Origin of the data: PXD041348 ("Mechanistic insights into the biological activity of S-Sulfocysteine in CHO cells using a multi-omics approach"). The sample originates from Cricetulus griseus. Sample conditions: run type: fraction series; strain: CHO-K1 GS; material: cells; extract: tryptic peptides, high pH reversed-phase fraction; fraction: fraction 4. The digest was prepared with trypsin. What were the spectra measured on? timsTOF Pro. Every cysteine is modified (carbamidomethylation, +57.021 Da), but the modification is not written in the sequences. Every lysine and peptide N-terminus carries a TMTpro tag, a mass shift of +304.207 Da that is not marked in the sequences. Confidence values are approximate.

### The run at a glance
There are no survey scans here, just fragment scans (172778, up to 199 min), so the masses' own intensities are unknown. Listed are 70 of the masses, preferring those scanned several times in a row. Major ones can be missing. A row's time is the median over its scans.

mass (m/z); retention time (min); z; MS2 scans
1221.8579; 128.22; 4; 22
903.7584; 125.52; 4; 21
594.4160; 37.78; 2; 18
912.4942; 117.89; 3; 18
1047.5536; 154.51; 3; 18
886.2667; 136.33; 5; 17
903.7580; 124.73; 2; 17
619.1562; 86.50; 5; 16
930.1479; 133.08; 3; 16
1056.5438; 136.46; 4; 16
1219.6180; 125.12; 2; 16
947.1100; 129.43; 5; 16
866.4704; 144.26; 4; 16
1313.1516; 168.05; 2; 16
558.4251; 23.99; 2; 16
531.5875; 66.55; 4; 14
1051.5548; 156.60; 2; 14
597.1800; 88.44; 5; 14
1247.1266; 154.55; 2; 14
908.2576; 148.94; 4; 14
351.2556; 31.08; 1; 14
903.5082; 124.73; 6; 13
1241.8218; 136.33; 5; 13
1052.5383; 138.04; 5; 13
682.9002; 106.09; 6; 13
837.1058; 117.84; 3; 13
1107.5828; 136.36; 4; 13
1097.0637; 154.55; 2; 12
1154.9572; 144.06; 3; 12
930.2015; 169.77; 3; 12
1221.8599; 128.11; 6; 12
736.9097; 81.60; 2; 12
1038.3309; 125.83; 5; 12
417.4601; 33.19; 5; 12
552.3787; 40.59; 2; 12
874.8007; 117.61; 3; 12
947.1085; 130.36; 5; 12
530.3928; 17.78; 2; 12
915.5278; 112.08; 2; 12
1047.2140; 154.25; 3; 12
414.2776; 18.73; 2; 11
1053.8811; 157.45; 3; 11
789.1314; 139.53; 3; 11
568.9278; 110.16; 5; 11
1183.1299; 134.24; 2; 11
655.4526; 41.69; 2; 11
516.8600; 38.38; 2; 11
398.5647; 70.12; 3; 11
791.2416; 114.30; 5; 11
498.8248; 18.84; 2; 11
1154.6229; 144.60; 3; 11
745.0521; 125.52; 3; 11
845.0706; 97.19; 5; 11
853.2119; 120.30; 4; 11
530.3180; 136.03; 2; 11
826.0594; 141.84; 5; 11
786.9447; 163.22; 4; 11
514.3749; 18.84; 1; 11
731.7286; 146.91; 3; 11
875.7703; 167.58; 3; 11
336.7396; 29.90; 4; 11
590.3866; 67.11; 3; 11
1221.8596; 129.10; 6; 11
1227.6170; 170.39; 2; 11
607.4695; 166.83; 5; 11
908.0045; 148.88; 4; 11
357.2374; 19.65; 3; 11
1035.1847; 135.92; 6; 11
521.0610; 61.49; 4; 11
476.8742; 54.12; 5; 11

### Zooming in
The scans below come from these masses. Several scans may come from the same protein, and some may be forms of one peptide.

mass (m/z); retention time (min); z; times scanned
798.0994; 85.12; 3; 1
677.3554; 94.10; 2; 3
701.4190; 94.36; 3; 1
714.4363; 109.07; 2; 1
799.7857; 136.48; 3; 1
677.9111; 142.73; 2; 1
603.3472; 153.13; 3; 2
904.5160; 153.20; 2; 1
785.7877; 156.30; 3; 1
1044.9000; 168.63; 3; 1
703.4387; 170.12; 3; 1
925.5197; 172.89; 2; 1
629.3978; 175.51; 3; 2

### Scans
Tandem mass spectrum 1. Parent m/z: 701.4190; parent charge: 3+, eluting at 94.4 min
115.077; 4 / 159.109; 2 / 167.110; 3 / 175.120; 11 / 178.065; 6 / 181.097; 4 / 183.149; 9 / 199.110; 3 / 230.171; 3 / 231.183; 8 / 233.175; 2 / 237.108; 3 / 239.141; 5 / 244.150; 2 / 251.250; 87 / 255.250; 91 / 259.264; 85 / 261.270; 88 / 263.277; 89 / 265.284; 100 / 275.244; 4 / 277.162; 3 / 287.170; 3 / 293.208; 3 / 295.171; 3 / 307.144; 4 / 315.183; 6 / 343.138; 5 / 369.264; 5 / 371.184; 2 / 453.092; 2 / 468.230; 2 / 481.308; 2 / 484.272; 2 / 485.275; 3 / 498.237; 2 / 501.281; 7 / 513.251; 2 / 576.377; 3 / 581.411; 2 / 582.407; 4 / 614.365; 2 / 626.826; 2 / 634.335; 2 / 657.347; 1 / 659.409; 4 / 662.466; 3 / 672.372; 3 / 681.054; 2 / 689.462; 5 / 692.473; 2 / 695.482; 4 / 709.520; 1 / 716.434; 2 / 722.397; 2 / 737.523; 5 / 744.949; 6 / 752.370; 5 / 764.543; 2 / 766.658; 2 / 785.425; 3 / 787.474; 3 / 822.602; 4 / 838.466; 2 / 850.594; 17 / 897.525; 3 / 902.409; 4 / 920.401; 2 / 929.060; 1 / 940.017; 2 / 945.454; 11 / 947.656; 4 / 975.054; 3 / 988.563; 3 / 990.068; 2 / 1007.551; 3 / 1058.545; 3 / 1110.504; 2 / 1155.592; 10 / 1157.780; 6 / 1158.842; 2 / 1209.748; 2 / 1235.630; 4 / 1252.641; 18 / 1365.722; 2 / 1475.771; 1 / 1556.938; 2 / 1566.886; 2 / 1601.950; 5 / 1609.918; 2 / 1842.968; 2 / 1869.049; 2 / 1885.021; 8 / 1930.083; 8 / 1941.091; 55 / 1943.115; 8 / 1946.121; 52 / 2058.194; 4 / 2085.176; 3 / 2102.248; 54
Possible sequences:
1. KLPPICNGLPTQR, 0.90
Protein: Thioredoxin-related transmembrane protein 2 (Tmx2, G3HRH4)
Peak identities:
ion	m/z
y1	175.12
b1(2+)	369.26
y4	501.28
y5	614.37
y11(2+)	626.83
b6(2+)	659.41
a1	709.52
b7(2+)	716.43
b1	737.52
b8(2+)	744.95
y7	785.43
a2	822.60
b2	850.59
y8	945.45
b3	947.66
y9	1058.55
y10	1155.59
b5	1157.78
y11-NH3	1235.63
y11	1252.64
y12	1365.72
b9	1601.95
precursor	2102.25

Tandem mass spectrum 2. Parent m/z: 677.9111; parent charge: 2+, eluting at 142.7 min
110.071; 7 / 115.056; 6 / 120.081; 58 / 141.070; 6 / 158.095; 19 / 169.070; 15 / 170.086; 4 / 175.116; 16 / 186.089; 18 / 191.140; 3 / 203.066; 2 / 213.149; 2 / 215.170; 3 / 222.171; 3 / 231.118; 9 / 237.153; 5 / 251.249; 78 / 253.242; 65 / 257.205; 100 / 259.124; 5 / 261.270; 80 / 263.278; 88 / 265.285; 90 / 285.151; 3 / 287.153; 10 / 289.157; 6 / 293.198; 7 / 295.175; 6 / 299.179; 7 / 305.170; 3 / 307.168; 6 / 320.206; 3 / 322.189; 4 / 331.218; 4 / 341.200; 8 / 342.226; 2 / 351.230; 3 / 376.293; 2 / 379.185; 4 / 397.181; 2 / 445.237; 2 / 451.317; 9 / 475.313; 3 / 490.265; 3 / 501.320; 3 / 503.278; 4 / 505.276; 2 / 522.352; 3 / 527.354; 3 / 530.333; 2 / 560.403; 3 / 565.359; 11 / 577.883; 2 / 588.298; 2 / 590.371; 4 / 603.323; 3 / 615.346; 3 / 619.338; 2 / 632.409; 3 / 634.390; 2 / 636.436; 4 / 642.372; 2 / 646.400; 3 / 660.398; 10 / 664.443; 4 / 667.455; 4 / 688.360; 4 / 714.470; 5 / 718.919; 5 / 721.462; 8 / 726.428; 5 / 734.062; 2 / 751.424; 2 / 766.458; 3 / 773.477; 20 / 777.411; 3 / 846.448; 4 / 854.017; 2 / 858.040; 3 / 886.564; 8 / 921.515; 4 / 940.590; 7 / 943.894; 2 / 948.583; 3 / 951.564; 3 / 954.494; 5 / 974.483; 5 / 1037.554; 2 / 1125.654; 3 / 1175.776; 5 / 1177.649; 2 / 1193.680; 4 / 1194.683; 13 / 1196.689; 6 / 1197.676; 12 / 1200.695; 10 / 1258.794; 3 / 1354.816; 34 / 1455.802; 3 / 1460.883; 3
Possible sequences:
1. VANAILFFR, 0.90
Protein: Thioredoxin-related transmembrane protein 2 (Tmx2, G3HRH4)
Peak identities:
ion	m/z
imm F	120.08
y1-NH3	158.10
y1	175.12
y2	322.19
a1	376.29
b2	475.31
b4	660.40
y6	766.46
b5	773.48
b6	886.56
precursor	1354.82

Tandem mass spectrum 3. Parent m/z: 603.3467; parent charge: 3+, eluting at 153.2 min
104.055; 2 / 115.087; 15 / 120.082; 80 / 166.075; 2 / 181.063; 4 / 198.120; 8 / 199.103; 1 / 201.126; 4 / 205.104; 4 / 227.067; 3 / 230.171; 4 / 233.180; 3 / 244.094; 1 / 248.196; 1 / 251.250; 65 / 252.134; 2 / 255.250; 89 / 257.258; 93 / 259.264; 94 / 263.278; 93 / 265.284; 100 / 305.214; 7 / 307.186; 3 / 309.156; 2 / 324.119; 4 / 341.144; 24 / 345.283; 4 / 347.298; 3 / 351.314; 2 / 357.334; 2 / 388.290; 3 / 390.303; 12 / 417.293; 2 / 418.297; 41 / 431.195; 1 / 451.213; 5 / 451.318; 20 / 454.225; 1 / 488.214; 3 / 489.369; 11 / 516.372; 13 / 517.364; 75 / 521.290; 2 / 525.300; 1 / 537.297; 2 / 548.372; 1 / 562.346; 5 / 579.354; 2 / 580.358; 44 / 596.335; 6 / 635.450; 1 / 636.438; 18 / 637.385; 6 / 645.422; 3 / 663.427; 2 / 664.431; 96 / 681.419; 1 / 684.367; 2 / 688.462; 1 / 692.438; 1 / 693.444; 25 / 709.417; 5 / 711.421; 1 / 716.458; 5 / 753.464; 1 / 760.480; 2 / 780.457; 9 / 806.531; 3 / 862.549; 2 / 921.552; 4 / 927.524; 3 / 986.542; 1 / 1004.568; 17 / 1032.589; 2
Possible sequences:
1. YGALAFMLGEK, 0.99
Protein: NADH dehydrogenase [ubiquinone] 1 alpha subcomplex subunit 10, mitochondrial (Ndufa10, A0A9J7FAQ6)
Peak identities:
ion	m/z
imm M	104.06
imm F	120.08
tag ion	305.21
y1	451.32
b2	525.30
y2-H2O	562.35
y2	580.36
b3	596.34
y3	637.39
a4	681.42
b4	709.42
b5	780.46
b6	927.52

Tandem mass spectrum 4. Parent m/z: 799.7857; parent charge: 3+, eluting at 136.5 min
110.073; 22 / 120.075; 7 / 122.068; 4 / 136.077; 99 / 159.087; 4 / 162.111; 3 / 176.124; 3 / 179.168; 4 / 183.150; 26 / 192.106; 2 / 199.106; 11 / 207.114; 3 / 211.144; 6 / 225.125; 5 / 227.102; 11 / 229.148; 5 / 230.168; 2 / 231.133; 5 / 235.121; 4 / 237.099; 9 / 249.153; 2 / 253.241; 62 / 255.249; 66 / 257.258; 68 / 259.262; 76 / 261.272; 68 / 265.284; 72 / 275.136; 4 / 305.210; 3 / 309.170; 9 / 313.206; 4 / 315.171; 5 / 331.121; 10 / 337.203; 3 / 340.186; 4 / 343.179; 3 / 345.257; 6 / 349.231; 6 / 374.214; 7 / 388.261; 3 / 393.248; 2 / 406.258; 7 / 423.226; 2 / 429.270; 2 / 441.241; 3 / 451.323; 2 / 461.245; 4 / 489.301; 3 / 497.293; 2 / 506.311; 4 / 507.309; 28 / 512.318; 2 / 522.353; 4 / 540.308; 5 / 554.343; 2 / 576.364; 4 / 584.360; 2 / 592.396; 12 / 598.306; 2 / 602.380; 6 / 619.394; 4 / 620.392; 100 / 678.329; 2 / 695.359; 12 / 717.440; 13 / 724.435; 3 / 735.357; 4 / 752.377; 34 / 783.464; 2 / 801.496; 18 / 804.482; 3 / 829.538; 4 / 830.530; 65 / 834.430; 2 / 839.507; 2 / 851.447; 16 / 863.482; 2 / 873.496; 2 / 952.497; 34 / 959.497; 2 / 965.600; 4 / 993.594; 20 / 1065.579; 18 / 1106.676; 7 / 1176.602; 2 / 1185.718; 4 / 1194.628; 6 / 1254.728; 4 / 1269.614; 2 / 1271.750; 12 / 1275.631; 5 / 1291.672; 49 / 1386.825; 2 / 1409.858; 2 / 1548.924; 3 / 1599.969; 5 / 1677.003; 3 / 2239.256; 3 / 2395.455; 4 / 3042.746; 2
Possible sequences:
1. TTIPIYLPEITVGPHQGTR, 0.99
Protein: NADH dehydrogenase [ubiquinone] 1 alpha subcomplex subunit 10, mitochondrial (Ndufa10, A0A9J7FAQ6)
Peak identities:
ion	m/z
imm H	110.07
imm Y	136.08
int(IP-CO)	183.15
int(PE-CO)	199.11
int(IP)	211.14
int(PE)	227.10
int(PH)	235.12
int(LPE)	340.19
b1	406.26
y4	461.25
b2-H2O	489.30
b2	507.31
a3	592.40
y5	598.31
b3-H2O	602.38
b3	620.39
y6-NH3	678.33
y6	695.36
b4	717.44
y7-NH3	735.36
y7	752.38
b5	830.53
y8-NH3	834.43
y8	851.45
y9	952.50
a6	965.60
b6	993.59
y10	1065.58
b7	1106.68
y11-H2O	1176.60
b8-H2O	1185.72
y11	1194.63
y12	1291.67

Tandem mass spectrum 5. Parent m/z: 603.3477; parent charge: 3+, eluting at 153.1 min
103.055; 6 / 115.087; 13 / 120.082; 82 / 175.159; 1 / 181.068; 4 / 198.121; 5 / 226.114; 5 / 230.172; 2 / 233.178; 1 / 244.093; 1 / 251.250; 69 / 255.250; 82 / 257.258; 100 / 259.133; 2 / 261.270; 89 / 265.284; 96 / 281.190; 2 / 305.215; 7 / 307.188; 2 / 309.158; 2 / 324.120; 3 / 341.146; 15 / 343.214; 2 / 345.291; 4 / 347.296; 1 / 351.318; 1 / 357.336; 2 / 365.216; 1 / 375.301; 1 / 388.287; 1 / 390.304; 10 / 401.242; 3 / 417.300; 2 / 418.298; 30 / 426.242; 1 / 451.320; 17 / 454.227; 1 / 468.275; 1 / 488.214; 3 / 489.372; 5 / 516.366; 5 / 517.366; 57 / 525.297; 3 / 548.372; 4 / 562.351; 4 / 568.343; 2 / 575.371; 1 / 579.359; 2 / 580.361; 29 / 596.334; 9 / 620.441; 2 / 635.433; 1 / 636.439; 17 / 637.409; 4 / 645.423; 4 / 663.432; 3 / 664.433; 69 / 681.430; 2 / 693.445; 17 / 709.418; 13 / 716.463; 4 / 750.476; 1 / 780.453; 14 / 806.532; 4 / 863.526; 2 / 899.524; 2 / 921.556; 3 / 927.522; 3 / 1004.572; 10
Same precursor as scan 3 and at about the same time. The peaks in common include that scan's b2, b3, b4, b5, b6, y1 and y2.
Possible sequences:
1. YGALAFMLGEK, 0.98
Protein: NADH dehydrogenase [ubiquinone] 1 alpha subcomplex subunit 10, mitochondrial (Ndufa10, A0A9J7FAQ6)
Peak identities:
ion	m/z
imm F	120.08
tag ion	305.22
y1	451.32
b1	468.28
b2	525.30
y2-H2O	562.35
a3	568.34
y2	580.36
b3	596.33
b4	709.42
b5	780.45
a6	899.52
b6	927.52

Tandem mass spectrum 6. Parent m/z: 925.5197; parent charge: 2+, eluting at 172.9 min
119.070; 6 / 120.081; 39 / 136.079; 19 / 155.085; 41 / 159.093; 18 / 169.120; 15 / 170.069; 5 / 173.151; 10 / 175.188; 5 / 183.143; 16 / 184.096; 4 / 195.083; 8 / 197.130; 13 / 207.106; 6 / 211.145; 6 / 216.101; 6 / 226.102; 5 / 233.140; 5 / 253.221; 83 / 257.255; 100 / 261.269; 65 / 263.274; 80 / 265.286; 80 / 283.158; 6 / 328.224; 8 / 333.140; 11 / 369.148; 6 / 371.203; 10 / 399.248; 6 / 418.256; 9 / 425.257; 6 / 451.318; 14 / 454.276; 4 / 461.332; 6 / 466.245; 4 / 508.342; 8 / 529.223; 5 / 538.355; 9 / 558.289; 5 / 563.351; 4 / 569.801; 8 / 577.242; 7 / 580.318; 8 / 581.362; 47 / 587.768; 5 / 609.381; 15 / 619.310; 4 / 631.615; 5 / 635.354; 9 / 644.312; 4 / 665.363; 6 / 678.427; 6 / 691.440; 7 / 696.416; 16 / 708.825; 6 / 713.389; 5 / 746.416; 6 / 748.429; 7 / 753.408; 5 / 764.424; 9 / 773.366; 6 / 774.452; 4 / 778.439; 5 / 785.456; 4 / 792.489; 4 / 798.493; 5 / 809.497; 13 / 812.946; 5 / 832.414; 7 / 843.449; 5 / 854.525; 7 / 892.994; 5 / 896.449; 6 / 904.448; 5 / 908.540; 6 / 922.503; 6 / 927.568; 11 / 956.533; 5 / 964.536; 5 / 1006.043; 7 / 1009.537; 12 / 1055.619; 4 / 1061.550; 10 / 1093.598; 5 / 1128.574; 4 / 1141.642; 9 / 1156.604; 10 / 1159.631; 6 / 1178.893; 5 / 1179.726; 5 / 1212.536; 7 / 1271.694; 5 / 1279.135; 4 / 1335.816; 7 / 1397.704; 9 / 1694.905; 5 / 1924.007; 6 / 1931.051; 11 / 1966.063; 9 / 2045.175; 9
Possible sequences:
1. SCLLGSSFIPVGPLV, 0.90
Protein: Protein-lysine N-methyltransferase SMYD4 (LOC103158874, A0A8C2MN05)
Peak identities:
ion	m/z
imm F	120.08
y3	328.22
y6	581.36
b3	665.36
b4	778.44
b6	922.50
b7	1009.54
b8	1156.60

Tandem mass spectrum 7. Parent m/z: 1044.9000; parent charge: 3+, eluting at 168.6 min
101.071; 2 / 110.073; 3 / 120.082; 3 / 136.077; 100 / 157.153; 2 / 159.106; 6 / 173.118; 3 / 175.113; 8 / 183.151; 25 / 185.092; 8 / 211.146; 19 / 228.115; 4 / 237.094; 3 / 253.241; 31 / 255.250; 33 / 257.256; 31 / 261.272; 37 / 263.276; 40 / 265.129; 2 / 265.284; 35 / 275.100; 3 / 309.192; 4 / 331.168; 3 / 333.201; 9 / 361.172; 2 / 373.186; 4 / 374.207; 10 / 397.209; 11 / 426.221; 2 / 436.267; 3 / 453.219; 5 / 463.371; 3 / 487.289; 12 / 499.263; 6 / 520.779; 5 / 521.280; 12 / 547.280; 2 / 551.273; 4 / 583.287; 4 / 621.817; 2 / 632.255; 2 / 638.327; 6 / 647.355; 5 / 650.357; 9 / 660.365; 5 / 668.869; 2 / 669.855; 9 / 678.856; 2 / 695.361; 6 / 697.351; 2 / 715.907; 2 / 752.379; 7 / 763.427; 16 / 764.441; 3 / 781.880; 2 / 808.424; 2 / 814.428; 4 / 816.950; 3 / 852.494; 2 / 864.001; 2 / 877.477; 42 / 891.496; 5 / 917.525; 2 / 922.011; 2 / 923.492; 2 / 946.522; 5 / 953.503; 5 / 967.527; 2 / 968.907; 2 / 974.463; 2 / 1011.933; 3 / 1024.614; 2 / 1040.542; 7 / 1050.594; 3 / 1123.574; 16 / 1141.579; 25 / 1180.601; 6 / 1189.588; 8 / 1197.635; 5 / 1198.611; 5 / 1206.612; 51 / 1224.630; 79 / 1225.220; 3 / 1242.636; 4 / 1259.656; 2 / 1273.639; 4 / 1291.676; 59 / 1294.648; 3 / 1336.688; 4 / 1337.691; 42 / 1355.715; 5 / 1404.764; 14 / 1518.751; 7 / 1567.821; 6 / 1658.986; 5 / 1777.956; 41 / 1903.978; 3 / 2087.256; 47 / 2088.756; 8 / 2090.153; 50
Against scan 4, this peptide measures about 735.34 Da heavier. The peaks in common include scan 4's y6, y7 and y12. Moved by the same mass: that scan's b1 to 1141.58 (b7 here), b2 to 1242.64 (b8 here), b3 to 1355.72 (b9 here).
Possible sequences:
1. MDVLNYTTIPIYLPEITVGPHQGTR, 0.99
Protein: NADH dehydrogenase [ubiquinone] 1 alpha subcomplex subunit 10, mitochondrial (Ndufa10, A0A9J7FAQ6)
Peak identities:
ion	m/z
imm Q	101.07
imm H	110.07
imm Y	136.08
int(IP-CO)	183.15
int(IP)	211.15
int(PIY)	374.21
y8(2+)	426.22
int(IPIY)	487.29
b2	551.27
b3	650.36
y6	695.36
y7	752.38
b4	763.43
b5	877.48
b6	1040.54
b7-H2O	1123.57
b7	1141.58
b8-H2O	1224.63
b8	1242.64
y12	1291.68
b9-H2O	1337.69
b9	1355.72
y13	1404.76
y14	1567.82
y16	1777.96

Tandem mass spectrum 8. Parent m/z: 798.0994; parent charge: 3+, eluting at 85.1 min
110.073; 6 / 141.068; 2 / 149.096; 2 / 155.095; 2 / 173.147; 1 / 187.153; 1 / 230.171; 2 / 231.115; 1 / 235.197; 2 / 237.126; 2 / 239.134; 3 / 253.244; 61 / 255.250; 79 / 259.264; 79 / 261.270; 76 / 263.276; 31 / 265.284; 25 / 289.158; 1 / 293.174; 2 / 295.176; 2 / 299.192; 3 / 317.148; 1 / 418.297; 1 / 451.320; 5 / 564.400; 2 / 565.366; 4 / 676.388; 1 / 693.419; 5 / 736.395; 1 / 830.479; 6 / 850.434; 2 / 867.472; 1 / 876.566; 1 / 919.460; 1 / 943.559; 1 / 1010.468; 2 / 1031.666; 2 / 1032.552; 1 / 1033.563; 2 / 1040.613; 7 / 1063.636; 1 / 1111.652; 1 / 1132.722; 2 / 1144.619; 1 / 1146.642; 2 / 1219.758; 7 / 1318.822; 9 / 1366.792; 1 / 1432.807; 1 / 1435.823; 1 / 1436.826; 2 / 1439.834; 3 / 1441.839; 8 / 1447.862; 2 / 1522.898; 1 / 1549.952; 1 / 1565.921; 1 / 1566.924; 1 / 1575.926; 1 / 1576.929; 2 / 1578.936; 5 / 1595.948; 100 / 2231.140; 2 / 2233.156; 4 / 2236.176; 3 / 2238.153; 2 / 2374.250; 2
Possible sequences:
1. ICGTGGCLASAPLHQNK, 0.90
Protein: SPRY domain-containing protein 7 (Spryd7, G3HTD4)
Peak identities:
ion	m/z
imm H	110.07
b1	418.30
y1	451.32
y2	565.37
y3-NH3	676.39
y3	693.42
b4	736.40
y4	830.48
b6	850.43
y5	943.56
b7	1010.47
y6	1040.61
y7	1111.65

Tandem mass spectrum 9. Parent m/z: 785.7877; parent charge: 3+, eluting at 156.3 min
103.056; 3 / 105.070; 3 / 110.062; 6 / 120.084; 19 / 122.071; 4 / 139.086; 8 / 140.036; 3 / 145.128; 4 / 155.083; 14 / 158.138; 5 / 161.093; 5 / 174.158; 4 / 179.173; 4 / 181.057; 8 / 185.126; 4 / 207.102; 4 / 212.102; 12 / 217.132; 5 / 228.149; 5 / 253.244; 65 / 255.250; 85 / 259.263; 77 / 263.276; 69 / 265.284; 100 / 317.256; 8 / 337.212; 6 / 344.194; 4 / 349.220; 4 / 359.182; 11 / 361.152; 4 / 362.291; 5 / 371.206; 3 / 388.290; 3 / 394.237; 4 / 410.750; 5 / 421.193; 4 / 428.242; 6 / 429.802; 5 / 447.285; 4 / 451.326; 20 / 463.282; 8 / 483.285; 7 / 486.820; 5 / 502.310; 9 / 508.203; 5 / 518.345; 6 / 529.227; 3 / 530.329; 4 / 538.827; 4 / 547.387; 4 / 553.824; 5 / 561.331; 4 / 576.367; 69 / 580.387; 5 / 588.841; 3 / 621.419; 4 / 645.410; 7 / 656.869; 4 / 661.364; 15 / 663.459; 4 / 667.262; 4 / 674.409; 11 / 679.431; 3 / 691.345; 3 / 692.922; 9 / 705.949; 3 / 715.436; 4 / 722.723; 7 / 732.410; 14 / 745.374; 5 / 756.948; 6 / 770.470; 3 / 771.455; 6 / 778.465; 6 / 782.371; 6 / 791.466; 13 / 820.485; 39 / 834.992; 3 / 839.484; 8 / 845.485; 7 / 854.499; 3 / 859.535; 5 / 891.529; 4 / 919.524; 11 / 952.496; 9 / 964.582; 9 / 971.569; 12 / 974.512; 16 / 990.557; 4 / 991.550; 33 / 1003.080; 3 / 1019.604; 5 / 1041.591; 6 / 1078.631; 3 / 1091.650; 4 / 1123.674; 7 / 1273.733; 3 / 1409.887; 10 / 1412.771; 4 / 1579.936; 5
Possible sequences: none found

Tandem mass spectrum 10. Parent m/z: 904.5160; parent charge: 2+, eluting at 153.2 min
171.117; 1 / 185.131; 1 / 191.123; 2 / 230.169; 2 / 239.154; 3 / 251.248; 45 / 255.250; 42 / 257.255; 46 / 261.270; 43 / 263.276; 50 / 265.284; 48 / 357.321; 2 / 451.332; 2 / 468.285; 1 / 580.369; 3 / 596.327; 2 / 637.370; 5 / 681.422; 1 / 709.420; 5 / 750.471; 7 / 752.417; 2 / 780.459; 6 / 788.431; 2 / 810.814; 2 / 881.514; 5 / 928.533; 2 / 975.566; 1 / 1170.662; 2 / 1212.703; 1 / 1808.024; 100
The same neutral mass as scan 3, in a different charge state and at about the same time. The peaks in common include scan 3's b3, b4, b5 and y2.
Possible sequences:
1. YGALAFMLGEK, 0.90
Protein: NADH dehydrogenase [ubiquinone] 1 alpha subcomplex subunit 10, mitochondrial (Ndufa10, A0A9J7FAQ6)
Peak identities:
ion	m/z
b1	468.29
y2	580.37
b3	596.33
b4	709.42
y4	750.47
b5	780.46
y5	881.51
y8	1212.70
precursor	1808.02

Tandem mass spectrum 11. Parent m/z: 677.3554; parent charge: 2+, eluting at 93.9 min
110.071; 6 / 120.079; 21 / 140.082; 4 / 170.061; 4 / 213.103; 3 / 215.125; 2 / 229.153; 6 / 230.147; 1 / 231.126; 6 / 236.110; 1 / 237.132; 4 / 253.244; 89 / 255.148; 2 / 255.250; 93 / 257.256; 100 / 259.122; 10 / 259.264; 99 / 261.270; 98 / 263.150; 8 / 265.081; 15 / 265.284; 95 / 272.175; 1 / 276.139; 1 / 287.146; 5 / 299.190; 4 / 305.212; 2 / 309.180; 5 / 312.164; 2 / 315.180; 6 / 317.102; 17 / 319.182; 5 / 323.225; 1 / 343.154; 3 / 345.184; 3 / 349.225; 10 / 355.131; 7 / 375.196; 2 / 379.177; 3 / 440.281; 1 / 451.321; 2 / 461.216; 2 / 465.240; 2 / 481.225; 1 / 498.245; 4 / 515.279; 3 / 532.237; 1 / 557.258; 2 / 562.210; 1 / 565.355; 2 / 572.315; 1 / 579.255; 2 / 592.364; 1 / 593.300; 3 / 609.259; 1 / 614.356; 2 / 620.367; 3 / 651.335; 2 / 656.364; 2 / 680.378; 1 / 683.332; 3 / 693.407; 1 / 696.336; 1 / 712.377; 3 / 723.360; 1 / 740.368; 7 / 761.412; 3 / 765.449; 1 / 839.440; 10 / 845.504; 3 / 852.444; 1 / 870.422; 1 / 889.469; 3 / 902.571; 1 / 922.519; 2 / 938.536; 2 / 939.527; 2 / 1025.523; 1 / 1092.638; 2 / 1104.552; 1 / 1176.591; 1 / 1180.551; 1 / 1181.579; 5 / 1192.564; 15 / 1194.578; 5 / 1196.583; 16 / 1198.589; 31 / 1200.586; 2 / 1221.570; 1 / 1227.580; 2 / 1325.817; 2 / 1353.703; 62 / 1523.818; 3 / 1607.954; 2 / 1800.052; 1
Possible sequences:
1. CQFVWGPR, 0.90
Protein: Opioid growth factor receptor (Ogfr, A0A8C2MI17)
Peak identities:
ion	m/z
imm F	120.08
y2-NH3	255.15
y2	272.18
tag ion	305.21
y3-NH3	312.16
b1	465.24
y4-NH3	498.25
y4	515.28
b2	593.30
a3	712.38
b3	740.37
y6	761.41
b4	839.44
y7	889.47
b5	1025.52
precursor	1353.70

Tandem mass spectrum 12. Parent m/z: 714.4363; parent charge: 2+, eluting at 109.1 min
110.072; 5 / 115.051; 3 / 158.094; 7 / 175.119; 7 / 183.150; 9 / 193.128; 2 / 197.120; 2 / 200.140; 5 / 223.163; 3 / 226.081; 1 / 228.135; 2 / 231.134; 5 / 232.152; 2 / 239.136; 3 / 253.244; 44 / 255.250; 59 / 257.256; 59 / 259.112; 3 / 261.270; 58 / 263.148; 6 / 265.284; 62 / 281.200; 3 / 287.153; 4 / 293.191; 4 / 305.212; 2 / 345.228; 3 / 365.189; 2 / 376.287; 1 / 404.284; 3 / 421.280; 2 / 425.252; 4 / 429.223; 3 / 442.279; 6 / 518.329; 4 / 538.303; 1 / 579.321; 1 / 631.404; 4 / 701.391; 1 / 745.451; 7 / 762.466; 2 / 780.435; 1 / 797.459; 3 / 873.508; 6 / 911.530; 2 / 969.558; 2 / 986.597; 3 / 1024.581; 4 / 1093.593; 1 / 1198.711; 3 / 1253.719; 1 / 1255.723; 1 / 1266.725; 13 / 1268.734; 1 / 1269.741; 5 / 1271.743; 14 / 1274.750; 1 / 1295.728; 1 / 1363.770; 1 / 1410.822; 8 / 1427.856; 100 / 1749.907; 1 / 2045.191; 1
Possible sequences:
1. VNLNQIPLGR, 0.90
Protein: SPRY domain-containing protein 7 (Spryd7, G3HTD4)
Peak identities:
ion	m/z
y1-NH3	158.09
y1	175.12
tag ion	305.21
y3	345.23
a1	376.29
b1	404.28
y4-NH3	425.25
y4	442.28
b2	518.33
b3	631.40
b4	745.45
y7-NH3	780.44
y7	797.46
b5	873.51
b6-NH3	969.56
b6	986.60
y9	1024.58

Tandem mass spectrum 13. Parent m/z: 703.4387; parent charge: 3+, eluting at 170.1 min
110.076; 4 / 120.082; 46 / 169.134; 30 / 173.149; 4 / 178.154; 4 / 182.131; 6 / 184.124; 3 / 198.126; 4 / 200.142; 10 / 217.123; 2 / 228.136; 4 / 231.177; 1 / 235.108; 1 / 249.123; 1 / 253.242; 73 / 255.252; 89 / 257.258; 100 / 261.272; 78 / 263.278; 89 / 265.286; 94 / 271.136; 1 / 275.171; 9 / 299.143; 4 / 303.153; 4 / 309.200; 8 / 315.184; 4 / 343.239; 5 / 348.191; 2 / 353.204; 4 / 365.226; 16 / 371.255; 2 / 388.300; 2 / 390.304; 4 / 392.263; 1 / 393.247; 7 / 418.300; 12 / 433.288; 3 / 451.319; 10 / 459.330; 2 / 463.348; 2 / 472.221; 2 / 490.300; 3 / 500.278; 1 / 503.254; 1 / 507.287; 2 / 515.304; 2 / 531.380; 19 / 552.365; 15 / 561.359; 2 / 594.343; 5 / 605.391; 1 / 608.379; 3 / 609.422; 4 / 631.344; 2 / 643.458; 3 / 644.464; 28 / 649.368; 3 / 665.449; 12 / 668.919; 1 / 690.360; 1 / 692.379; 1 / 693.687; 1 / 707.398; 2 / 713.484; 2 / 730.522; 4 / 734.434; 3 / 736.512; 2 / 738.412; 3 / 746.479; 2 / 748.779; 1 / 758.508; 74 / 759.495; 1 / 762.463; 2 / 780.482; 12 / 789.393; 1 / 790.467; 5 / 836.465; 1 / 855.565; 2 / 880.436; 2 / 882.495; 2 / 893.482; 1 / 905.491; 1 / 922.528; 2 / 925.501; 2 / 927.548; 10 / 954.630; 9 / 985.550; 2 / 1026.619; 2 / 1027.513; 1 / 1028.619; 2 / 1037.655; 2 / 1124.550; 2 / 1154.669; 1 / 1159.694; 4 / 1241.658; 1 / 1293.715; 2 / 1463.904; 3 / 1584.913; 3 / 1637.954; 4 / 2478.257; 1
Possible sequences:
1. ILLNPVQVFDITK, 0.99
Protein: Diacylglycerol kinase (Dgke, A0A3L7GL93)
Peak identities:
ion	m/z
imm F	120.08
a1	390.30
b1	418.30
y1	451.32
b2	531.38
y2	552.37
b3	644.46
y3	665.45
b4	758.51
y4-H2O	762.46
y4	780.48
b5	855.57
y5	927.55
b6	954.63
y6	1026.62
y7	1154.67

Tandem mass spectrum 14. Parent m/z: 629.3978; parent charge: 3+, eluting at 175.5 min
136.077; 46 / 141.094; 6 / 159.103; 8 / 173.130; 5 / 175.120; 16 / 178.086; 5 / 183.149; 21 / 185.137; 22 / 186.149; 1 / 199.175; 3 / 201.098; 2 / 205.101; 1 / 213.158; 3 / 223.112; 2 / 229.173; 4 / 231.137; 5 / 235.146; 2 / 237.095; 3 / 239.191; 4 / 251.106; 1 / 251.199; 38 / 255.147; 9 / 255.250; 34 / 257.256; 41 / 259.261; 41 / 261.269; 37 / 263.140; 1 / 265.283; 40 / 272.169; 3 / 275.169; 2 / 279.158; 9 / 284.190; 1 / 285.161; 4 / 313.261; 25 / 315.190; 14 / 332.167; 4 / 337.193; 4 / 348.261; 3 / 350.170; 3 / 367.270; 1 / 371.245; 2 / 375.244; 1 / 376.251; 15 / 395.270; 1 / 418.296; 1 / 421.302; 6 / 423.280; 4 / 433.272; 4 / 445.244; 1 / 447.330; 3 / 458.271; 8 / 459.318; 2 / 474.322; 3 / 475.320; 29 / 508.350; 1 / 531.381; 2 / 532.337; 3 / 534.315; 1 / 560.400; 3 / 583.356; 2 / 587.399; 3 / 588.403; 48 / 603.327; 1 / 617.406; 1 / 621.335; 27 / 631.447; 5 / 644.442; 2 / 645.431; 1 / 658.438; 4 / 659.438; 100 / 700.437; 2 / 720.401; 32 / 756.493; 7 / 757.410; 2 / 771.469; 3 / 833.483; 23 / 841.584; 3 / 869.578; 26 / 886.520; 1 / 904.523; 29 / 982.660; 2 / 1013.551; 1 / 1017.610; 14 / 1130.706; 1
Possible sequences:
1. AVLAPLIALVYSVPR, 0.99
Protein: Thioredoxin-related transmembrane protein 2 (Tmx2, G3HRH4)
Peak identities:
ion	m/z
imm Y	136.08
y1	175.12
int(VL)	213.16
int(VY-CO)	235.15
y2-NH3	255.15
int(VY)	263.14
y2	272.17
int(VYS)	350.17
b1	376.25
a2	447.33
y4	458.27
b2	475.32
int(PLIAL)	508.35
b3	588.40
y5-H2O	603.33
y5	621.34
a4	631.45
b4	659.44
y6	720.40
b5	756.49
y7	833.48
a6	841.58
b6	869.58
y8-H2O	886.52
y8	904.52
b7	982.66
y9	1017.61

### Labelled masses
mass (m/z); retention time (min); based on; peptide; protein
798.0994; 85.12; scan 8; ICGTGGCLASAPLHQNK; Spryd7
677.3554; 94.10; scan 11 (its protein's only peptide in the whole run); CQFVWGPR; Ogfr (rests on one peptide)
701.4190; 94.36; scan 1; KLPPICNGLPTQR; Tmx2
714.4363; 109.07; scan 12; VNLNQIPLGR; Spryd7
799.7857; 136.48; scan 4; TTIPIYLPEITVGPHQGTR; Ndufa10
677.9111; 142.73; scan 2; VANAILFFR; Tmx2
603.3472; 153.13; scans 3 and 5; YGALAFMLGEK; Ndufa10
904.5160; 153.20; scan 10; YGALAFMLGEK; Ndufa10
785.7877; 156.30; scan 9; unlabelled; -
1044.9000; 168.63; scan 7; MDVLNYTTIPIYLPEITVGPHQGTR; Ndufa10
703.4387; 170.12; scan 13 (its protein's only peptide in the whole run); ILLNPVQVFDITK; Dgke (rests on one peptide)
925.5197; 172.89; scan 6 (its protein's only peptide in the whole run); SCLLGSSFIPVGPLV; Protein-lysine N-methyltransferase SMYD4 (A0A8C2MN05) (rests on one peptide)
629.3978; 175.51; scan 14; AVLAPLIALVYSVPR; Tmx2

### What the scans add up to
- Scans 1, 2 and 14: 3 peptides of Thioredoxin-related transmembrane protein 2 (Tmx2, G3HRH4). These scans cover residues 2-16, 41-53 and 99-107 of its 296 residues.
- Scans 3, 4, 5, 7 and 10: 3 peptides of NADH dehydrogenase [ubiquinone] 1 alpha subcomplex subunit 10, mitochondrial (Ndufa10, A0A9J7FAQ6). These scans cover residues 38-48 and 302-326 of its 388 residues.
- Scans 8 and 12: 2 peptides of SPRY domain-containing protein 7 (Spryd7, G3HTD4). These scans cover residues 48-64 and 86-95 of its 196 residues.